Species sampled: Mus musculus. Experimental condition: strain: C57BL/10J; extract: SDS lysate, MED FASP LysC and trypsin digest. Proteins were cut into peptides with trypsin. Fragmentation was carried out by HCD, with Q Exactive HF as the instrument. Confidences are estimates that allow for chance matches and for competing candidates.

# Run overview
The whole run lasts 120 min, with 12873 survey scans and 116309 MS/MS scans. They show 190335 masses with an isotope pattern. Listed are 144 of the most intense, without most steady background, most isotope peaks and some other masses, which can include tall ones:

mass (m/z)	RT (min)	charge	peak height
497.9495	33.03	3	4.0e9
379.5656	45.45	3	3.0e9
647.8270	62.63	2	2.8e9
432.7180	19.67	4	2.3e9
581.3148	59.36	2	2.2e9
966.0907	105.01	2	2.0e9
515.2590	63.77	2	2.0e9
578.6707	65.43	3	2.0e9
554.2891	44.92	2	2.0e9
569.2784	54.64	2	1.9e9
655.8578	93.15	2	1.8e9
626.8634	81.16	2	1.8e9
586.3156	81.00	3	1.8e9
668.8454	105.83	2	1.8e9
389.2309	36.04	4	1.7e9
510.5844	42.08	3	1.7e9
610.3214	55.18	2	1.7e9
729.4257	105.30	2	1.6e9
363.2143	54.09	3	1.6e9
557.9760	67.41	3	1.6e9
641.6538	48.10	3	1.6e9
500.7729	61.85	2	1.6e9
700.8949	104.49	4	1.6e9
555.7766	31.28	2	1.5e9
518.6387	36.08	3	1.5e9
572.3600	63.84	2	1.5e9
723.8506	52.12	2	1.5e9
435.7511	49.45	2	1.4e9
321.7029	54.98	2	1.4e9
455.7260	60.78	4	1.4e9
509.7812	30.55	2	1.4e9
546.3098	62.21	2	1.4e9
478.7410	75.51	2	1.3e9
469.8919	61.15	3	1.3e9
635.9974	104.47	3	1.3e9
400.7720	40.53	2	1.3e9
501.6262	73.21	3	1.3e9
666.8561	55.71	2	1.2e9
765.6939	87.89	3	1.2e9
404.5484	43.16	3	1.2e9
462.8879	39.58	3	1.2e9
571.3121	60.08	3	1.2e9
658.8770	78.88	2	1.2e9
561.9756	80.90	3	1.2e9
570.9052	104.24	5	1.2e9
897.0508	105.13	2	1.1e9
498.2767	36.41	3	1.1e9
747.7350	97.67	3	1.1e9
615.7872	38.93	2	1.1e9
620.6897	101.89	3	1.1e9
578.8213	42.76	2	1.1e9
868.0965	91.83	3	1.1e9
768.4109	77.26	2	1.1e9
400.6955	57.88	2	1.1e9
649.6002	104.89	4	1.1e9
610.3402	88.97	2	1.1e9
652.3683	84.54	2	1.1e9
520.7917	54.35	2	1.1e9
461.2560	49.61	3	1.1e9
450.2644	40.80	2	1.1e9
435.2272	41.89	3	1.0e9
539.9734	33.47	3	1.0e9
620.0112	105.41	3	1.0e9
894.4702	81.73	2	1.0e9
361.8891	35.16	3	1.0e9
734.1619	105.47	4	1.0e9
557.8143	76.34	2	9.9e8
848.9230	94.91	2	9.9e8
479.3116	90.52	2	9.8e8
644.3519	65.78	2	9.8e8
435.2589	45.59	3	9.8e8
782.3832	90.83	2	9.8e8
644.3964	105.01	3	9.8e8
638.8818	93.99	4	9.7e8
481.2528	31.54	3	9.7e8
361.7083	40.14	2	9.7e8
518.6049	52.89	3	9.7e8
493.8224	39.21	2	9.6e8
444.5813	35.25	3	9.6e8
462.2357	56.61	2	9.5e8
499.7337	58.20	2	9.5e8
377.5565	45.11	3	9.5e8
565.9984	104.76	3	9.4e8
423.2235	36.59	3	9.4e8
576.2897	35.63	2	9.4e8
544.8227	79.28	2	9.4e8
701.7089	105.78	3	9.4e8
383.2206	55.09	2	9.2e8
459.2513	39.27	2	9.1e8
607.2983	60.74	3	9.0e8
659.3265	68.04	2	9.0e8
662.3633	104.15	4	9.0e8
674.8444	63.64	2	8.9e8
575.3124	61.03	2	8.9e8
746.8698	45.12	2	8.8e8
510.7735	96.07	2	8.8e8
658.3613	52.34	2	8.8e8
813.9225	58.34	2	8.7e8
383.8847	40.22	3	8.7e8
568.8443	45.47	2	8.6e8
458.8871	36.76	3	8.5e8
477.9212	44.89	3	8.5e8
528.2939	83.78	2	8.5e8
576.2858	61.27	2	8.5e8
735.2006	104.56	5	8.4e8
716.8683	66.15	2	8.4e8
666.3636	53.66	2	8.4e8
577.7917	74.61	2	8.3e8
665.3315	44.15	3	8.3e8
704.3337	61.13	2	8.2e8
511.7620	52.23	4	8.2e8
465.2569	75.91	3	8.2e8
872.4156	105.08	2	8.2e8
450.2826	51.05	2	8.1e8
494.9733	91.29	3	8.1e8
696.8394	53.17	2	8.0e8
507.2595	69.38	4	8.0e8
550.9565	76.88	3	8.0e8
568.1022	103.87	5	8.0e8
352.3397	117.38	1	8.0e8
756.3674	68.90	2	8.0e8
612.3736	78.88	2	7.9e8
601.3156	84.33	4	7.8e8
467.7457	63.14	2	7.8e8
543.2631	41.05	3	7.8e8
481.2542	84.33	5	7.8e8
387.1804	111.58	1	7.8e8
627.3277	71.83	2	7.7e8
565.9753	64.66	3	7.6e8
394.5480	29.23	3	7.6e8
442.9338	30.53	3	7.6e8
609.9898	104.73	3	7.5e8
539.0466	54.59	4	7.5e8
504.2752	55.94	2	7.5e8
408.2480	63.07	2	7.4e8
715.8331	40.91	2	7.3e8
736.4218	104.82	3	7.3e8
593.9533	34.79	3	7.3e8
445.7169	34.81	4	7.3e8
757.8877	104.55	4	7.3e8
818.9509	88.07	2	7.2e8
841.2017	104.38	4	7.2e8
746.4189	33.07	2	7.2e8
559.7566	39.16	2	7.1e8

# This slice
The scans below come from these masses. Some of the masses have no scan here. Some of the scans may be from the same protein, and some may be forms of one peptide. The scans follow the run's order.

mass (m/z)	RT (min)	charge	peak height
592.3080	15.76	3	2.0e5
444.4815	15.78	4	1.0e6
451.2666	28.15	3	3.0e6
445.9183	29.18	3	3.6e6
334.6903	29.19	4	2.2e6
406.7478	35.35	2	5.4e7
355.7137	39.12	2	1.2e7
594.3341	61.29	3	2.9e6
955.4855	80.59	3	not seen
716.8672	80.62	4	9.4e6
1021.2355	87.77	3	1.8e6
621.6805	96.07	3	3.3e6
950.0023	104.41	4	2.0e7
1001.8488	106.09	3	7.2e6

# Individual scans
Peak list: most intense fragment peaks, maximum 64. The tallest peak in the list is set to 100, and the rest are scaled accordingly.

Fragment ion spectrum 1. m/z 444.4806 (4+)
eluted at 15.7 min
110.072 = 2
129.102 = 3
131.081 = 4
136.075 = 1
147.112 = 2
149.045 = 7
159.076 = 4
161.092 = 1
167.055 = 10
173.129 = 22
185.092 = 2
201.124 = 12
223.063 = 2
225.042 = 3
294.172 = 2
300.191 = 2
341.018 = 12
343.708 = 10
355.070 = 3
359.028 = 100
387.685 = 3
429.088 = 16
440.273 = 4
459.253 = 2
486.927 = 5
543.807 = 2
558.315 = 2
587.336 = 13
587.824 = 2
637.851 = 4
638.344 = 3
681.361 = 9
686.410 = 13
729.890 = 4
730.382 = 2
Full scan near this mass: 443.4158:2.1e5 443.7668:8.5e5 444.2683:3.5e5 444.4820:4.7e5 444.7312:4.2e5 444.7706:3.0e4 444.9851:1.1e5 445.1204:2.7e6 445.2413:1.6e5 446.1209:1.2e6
Possible peptides:
1) ASASPSTSSTSSRPRAPK | 90%
From: Phosphatase and actin regulator (Phactr2, B1AVP0)
Interpreted peaks: y1+ 147.112, y10++ 543.807, y12++ 637.851, y13++ 681.361, y14++ 729.890, y14+++ 486.927, b2+ 159.076, y1-H2O+ 129.102, a2+ 131.081

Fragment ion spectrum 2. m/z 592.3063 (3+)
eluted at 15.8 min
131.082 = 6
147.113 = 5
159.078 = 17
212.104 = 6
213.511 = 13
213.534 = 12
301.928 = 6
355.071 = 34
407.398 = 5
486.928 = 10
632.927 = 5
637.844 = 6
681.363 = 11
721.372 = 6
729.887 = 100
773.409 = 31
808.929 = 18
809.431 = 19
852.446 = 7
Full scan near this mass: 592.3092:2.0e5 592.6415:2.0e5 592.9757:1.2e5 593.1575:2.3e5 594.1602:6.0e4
The same neutral mass as scan 1, in a different charge state and at about the same time. The peaks in common include scan 1's b2+, y1+, y12++, y13++ and y14++.
Possible peptides:
1) ASASPSTSSTSSRPRAPK | 90%
From: Phosphatase and actin regulator (Phactr2, B1AVP0)
Interpreted peaks: y1+ 147.113, y12++ 637.844, y13++ 681.363, y14++ 729.887, y15++ 773.409, y16++ 808.929, y17++ 852.446, b2+ 159.078, y14-NH3++ 721.372, b3-H2O+ 212.104, a2+ 131.082, y16++ isotope 809.431

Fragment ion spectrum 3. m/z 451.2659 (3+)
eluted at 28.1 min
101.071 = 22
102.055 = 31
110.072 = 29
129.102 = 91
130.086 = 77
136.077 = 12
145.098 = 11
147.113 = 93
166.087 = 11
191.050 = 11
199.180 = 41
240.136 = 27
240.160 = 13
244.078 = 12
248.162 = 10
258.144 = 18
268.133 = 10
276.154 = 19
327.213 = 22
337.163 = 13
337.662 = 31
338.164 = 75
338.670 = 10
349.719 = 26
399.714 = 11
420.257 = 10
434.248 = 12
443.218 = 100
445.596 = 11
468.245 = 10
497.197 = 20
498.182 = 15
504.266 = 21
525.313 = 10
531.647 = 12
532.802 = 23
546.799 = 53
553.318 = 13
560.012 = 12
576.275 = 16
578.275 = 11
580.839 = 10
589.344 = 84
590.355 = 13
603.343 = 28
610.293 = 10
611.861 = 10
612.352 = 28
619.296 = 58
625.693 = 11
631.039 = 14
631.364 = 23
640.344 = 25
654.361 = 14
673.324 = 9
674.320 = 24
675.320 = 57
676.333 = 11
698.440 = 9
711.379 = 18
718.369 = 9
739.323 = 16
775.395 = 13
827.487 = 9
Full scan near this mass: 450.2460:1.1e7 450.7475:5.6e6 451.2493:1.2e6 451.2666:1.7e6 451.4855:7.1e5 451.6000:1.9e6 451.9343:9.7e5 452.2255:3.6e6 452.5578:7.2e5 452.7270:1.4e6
Possible peptides:
1) RLGPTEGRPQLK | 99%
From: Small ribosomal subunit protein uS12m (Mrps12, O35680)
Interpreted peaks: y1+ 147.113, y6+ 698.440, y6++ 349.719, y7+ 827.487, b3+ 327.213, b5+ 525.313, b6+ 654.361, b7+ 711.379, b8++ 434.248, b10++ 546.799, b11++ 603.343, y1-H2O+ 129.102, y1-NH3+ 130.086, y10-H2O++ 532.802, y11-H2O++ 589.344, precursor-NH3+++ 445.596, Q immonium 101.071, E immonium 102.055

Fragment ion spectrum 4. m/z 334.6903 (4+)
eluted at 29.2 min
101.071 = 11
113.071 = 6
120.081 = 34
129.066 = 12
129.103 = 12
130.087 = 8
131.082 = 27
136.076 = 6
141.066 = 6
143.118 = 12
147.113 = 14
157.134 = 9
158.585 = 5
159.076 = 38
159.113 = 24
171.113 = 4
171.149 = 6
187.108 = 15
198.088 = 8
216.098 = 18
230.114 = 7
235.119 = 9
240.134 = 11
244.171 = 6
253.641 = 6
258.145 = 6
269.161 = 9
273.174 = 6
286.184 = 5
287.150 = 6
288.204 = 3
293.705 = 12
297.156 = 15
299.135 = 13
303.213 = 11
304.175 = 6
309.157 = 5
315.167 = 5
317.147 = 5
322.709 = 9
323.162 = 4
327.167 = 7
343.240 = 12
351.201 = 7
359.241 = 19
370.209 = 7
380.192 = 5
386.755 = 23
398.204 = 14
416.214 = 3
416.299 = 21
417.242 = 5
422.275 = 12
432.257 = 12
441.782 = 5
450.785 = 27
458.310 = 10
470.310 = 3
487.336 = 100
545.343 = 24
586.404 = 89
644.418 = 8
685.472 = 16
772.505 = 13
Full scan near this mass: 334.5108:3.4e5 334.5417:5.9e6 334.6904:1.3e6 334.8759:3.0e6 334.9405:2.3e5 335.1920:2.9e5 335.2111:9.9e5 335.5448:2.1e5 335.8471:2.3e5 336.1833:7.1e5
Possible peptides:
1) FRETSAVLERK | 99%
From: Phosphatase and actin regulator (Phactr2, B1AVP0)
Interpreted peaks: y1+ 147.113, y2+ 303.213, y3+ 432.257, y4+ 545.343, y4++ 273.174, y5+ 644.418, y5++ 322.709, b2+ 304.175, y1-H2O+ 129.103, y1-NH3+ 130.087, y2-NH3+ 286.184, b2-NH3+ 287.150, F immonium 120.081
Likely co-fragmented peptide: TGASVVAIRK, charge 3, m/z 334.54; its peaks: b2+ 159.076, b3+ 230.114, b4+ 317.147, b5+ 416.214, y3+ 416.299, y4+ 487.336, y5+ 586.404, y6+ 685.472, y7+ 772.505

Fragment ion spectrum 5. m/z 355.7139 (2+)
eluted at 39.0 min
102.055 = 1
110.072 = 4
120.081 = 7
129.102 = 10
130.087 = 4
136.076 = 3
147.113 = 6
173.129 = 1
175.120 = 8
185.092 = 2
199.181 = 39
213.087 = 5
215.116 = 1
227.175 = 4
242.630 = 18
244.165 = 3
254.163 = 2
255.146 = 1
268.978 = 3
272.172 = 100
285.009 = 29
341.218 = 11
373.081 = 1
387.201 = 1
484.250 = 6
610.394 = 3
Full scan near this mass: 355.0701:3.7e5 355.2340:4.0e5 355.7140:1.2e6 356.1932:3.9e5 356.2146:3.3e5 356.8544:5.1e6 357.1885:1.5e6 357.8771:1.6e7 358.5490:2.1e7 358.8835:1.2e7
Possible peptides:
1) KSPGPPK | 90%
From: Phosphatase and actin regulator (Phactr2, B1AVP0)
Interpreted peaks: y1+ 147.113, y2+ 244.165, y3+ 341.218, y1-H2O+ 129.102, y1-NH3+ 130.087

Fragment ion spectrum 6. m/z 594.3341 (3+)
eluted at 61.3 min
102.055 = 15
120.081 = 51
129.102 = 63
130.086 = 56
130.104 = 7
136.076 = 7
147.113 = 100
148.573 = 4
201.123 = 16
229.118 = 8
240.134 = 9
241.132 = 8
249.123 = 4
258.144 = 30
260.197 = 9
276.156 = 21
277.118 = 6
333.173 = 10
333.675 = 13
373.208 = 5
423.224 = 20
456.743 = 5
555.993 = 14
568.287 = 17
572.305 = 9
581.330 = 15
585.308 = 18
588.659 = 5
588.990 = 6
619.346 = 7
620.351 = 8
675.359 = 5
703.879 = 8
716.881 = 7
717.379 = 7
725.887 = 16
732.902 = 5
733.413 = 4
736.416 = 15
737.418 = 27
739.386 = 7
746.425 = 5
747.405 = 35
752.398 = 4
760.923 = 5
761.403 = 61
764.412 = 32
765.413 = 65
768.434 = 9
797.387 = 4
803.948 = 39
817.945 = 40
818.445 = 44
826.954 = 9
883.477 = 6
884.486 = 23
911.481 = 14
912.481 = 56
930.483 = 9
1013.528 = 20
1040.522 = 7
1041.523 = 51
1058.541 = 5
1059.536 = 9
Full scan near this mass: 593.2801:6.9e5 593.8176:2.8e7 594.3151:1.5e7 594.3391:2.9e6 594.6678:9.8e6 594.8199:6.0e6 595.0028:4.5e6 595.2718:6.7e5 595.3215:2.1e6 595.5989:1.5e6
Possible peptides:
1) DLAGRLPAGPRGMGTALK | 90%
From: Prohibitin-2 (Phb2, O35129)
Interpreted peaks: y1+ 147.113, y2+ 260.197, y17+++ 555.993, b2+ 229.118, b12++ 581.330, b14++ 675.359, b15++ 725.887, b16++ 761.403, b17++ 817.945, y1-H2O+ 129.102, y1-NH3+ 130.086, y16-NH3++ 768.434, b15-H2O++ 716.881, b16-H2O++ 752.398, a2+ 201.123, precursor-NH3+++ 588.659, y1-H2O+ isotope 130.104, precursor-NH3+++ isotope 588.990, b15-H2O++ isotope 717.379, b17++ isotope 818.445
Likely co-fragmented peptide: TRYFPVFEK, charge 2, m/z 593.82; its peaks: y2+ 276.156, y3+ 423.224, b4+ 568.287, y5+ 619.346, b6+ 764.412, b7+ 911.481, b8+ 1040.522

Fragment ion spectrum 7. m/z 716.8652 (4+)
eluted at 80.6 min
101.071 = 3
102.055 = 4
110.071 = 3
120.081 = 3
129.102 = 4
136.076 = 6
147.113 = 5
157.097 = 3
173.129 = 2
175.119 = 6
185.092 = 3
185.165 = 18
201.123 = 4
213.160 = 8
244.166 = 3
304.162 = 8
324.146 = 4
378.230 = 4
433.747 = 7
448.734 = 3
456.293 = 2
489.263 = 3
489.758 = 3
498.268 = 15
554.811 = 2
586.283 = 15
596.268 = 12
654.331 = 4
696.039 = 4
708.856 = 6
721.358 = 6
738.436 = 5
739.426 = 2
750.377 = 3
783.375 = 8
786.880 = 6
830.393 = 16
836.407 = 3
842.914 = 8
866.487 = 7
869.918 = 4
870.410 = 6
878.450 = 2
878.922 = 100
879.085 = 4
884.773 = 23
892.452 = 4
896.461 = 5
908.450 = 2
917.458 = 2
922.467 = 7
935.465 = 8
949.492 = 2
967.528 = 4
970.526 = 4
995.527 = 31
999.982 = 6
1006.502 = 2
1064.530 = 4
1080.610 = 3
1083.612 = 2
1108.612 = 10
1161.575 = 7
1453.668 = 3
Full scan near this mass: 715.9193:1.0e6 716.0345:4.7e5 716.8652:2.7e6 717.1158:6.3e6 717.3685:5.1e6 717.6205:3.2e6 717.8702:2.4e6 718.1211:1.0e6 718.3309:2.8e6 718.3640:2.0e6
Possible peptides:
1) VLSRPNAQELPSMYQRLGLDYEER | 99%
From: Prohibitin-2 (Phb2, O35129)
Interpreted peaks: y1+ 175.119, y2+ 304.162, y4+ 596.268, y11++ 721.358, y12++ 786.880, y13++ 830.393, y14++ 878.922, y14+++ 586.283, y15++ 935.465, y16++ 999.982, y22+++ 884.773, y23+++ 922.467, b2+ 213.160, b4+ 456.293, b8+ 866.487, b8++ 433.747, b9+ 995.527, b9++ 498.268, b10+ 1108.612, b10++ 554.811, y14-H2O++ 869.918, y14-NH3++ 870.410, b9-H2O++ 489.263, b9-NH3++ 489.758, a2+ 185.165, a9+ 967.528, internal PS-CO 157.097, internal LS-CO 173.129, internal PS 185.092, internal LS 201.123, Q immonium 101.071, E immonium 102.055, Y immonium 136.076

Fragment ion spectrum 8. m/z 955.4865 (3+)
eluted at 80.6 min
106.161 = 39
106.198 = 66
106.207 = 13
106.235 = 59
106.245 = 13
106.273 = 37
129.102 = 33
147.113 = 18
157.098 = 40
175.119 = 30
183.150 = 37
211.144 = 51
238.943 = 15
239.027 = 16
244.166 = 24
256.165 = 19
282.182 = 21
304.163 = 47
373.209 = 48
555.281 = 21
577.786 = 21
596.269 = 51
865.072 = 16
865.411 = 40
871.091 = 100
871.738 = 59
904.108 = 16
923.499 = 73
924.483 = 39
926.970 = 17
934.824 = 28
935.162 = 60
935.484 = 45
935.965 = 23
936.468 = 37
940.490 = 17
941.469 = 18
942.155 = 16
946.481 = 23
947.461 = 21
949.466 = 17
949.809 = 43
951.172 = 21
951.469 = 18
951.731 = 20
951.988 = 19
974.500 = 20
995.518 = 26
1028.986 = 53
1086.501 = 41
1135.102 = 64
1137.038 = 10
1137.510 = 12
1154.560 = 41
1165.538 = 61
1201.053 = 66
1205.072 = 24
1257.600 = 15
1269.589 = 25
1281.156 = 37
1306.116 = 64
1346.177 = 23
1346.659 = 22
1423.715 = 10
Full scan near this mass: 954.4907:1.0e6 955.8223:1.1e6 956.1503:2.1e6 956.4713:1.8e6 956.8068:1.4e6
Same neutral mass as scan 7, at another charge and at about the same time. Recurring here: that scan's b9+, y1+, y2+ and y4+.
Possible peptides:
1) VLSRPNAQELPSMYQRLGLDYEER | 90%
From: Prohibitin-2 (Phb2, O35129)
Interpreted peaks: y1+ 175.119, y2+ 304.163, y4+ 596.269, y20++ 1205.072, b9+ 995.518, b13+ 1423.715, b16++ 935.965, b20++ 1135.102, b22++ 1281.156, b3-H2O+ 282.182, b16-H2O++ 926.970, precursor-H2O+++ 949.466, precursor-NH3+++ 949.809, b16++ isotope 936.468

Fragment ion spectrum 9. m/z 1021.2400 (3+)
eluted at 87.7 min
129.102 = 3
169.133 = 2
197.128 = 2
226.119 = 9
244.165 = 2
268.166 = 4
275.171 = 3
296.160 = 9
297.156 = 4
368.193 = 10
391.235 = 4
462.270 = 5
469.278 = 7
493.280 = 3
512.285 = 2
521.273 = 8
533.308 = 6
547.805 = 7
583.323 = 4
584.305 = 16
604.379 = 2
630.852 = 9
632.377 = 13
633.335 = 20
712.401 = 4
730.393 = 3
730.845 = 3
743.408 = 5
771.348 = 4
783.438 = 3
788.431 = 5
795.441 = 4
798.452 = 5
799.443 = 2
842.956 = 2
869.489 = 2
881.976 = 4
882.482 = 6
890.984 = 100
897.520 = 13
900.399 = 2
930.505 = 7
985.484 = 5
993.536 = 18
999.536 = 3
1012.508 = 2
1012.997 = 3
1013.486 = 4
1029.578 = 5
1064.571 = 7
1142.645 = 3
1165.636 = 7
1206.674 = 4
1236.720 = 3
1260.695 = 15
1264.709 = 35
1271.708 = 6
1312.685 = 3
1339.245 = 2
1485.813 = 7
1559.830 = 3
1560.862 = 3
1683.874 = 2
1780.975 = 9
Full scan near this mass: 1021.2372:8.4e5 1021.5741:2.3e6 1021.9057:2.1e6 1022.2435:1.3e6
Possible peptides: no peptide assigned

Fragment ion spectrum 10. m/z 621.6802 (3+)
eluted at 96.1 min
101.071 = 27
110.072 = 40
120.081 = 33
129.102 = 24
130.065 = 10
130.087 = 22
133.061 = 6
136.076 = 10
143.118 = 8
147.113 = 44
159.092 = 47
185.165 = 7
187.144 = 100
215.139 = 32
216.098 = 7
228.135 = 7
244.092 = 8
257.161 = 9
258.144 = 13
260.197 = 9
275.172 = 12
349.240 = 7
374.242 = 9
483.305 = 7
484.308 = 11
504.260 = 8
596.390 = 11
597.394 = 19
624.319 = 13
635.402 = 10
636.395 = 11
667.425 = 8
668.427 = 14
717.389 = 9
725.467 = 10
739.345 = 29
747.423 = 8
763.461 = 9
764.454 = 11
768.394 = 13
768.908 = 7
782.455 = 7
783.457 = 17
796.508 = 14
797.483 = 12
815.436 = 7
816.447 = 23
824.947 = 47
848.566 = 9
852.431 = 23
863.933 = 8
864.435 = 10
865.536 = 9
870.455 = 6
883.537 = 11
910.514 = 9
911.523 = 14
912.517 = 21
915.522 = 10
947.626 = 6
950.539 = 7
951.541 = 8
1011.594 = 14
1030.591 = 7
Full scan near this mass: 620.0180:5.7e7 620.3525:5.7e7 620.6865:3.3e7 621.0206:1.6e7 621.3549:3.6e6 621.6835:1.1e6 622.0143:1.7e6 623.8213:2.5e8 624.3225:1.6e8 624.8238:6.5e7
Possible peptides:
1) TLLARAVASQLDCNFLK | 99%
From: 26S proteasome regulatory subunit 10B (Psmc6, P62334)
Interpreted peaks: y1+ 147.113, y2+ 260.197, y5+ 624.319, y6+ 739.345, y7+ 852.431, y15++ 824.947, b2+ 215.139, b7+ 725.467, b8+ 796.508, b9+ 883.537, b10+ 1011.594, y1-H2O+ 129.102, y1-NH3+ 130.087, a2+ 187.144, internal SQ 216.098, internal VAS 258.144, Q immonium 101.071, F immonium 120.081
Likely co-fragmented peptide: KPIPLLSVVVVNSQLQK, charge 3, m/z 621.39; its peaks: y2+ 275.172, y6+ 717.389, b8+ 848.566, y8+ 915.522, b9+ 947.626

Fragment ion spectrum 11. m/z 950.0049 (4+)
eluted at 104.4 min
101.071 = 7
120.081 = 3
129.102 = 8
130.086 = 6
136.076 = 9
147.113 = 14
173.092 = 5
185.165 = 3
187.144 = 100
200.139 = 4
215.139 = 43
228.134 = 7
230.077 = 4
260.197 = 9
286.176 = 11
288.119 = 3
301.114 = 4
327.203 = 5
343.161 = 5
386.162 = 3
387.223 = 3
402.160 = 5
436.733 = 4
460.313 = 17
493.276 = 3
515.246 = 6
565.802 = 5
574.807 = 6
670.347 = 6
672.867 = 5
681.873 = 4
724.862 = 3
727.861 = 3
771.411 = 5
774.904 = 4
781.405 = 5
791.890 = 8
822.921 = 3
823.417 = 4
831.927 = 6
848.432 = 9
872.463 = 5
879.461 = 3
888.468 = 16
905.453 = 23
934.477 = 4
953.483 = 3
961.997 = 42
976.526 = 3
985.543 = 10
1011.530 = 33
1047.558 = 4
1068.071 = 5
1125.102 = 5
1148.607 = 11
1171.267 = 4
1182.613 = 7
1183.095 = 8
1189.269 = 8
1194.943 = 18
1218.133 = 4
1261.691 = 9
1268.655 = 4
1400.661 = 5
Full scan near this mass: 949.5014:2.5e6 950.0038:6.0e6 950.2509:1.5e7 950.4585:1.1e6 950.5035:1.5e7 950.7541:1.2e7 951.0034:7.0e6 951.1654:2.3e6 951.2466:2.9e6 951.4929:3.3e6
Possible peptides:
1) TIATSQNRIYLTADNLVLNLQDESFTRGSDSLIK | 99%
From: Prohibitin-2 (Phb2, O35129)
Interpreted peaks: y1+ 147.113, y2+ 260.197, y3++ 187.144, y4+ 460.313, y12++ 670.347, y13++ 727.861, y14++ 791.890, y15++ 848.432, y16++ 905.453, y17++ 961.997, y18++ 1011.530, y19++ 1068.071, y20++ 1125.102, y21++ 1182.613, y22++ 1218.133, y23++ 1268.655, y31+++ 1171.267, y32+++ 1194.943, b2+ 215.139, b3+ 286.176, b4+ 387.223, b8+ 872.463, b8++ 436.733, b9+ 985.543, b9++ 493.276, b10+ 1148.607, b10++ 574.807, b11+ 1261.691, b12++ 681.873, b14++ 774.904, b15++ 831.927, b16++ 888.468, y1-H2O+ 129.102, y1-NH3+ 130.086, y17-NH3++ 953.483, b10-H2O++ 565.802, b12-H2O++ 672.867, b15-H2O++ 822.921, b15-NH3++ 823.417, b16-H2O++ 879.461, internal AT 173.092, internal NL-CO 200.139, internal NL 228.134, internal DN 230.077, internal TAD 288.119, internal ADN 301.114, internal NLV 327.203, internal DNL 343.161, internal TADN 402.160, Q immonium 101.071, F immonium 120.081, Y immonium 136.076

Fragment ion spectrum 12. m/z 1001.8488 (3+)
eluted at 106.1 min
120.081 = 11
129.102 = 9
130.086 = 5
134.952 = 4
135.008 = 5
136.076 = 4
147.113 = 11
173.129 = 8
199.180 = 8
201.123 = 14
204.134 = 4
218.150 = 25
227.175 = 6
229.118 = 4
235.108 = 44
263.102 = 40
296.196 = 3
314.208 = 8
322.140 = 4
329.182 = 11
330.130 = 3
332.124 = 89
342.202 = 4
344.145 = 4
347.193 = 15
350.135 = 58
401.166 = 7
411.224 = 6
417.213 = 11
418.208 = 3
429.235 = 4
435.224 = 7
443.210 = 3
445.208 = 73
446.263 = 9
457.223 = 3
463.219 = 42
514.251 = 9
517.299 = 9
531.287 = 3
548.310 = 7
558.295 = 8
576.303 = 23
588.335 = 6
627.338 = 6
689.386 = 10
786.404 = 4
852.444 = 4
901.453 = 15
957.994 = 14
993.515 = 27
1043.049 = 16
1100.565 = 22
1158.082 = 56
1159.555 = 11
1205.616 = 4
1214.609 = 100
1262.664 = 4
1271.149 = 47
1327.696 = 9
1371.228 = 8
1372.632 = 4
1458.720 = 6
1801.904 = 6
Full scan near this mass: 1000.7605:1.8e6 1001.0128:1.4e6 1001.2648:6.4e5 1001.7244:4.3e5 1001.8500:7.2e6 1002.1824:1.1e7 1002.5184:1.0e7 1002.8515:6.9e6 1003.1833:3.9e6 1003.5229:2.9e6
Possible peptides:
1) DFSLILDDVAITELSFSREYTAAVEAK | 99%
From: Prohibitin-2 (Phb2, O35129)
Interpreted peaks: y1+ 147.113, y2+ 218.150, y3+ 347.193, y4+ 446.263, y5+ 517.299, y6+ 588.335, y8+ 852.444, y13+ 1458.720, y14++ 786.404, y16+ 1801.904, y16++ 901.453, y17++ 957.994, y18++ 993.515, y19++ 1043.049, y20++ 1100.565, y22++ 1214.609, y23++ 1271.149, y24++ 1327.696, y25++ 1371.228, b2+ 263.102, b3+ 350.135, b4+ 463.219, b5+ 576.303, b6+ 689.386, b20++ 1158.082, y1-H2O+ 129.102, y1-NH3+ 130.086, y2-NH3+ 201.123, y3-H2O+ 329.182, y4-NH3+ 429.235, y8-NH3++ 418.208, y22-H2O++ 1205.616, b3-H2O+ 332.124, b4-H2O+ 445.208, b5-H2O+ 558.295, a2+ 235.108, a3+ 322.140, a4+ 435.224, a5+ 548.310, internal LI-CO 199.180, internal LI 227.175, internal LD 229.118, internal SLI-H2O 296.196, internal SLI 314.208, internal DDV 330.130, internal ILD 342.202, internal LDD 344.145, internal DDVA 401.166, internal LDDV 443.210, F immonium 120.081, Y immonium 136.076

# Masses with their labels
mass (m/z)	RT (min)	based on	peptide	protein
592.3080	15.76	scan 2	ASASPSTSSTSSRPRAPK	Phactr2
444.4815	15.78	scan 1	ASASPSTSSTSSRPRAPK	Phactr2
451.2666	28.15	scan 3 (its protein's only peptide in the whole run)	RLGPTEGRPQLK	Mrps12 (rests on one peptide)
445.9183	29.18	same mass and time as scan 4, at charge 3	FRETSAVLERK	Phactr2
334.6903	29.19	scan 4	FRETSAVLERK	Phactr2
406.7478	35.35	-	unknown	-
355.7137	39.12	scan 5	KSPGPPK	Phactr2
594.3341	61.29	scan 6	DLAGRLPAGPRGMGTALK	Phb2
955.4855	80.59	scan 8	VLSRPNAQELPSMYQRLGLDYEER	Phb2
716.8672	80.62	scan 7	VLSRPNAQELPSMYQRLGLDYEER	Phb2
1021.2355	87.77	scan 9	unknown	-
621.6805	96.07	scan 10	TLLARAVASQLDCNFLK	Psmc6
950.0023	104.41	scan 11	TIATSQNRIYLTADNLVLNLQDESFTRGSDSLIK	Phb2
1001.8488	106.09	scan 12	DFSLILDDVAITELSFSREYTAAVEAK	Phb2

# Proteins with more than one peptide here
- Scans 1, 2, 4 and 5: 3 peptides of Phosphatase and actin regulator (Phactr2, B1AVP0). These scans cover residues 55-65, 171-177 and 234-251 of its 632 residues.
- Scans 6, 7, 8, 11 and 12: 4 peptides of Prohibitin-2 (Phb2, O35129). These scans cover residues 7-24, 108-131, 174-200 and 263-296 of its 299 residues.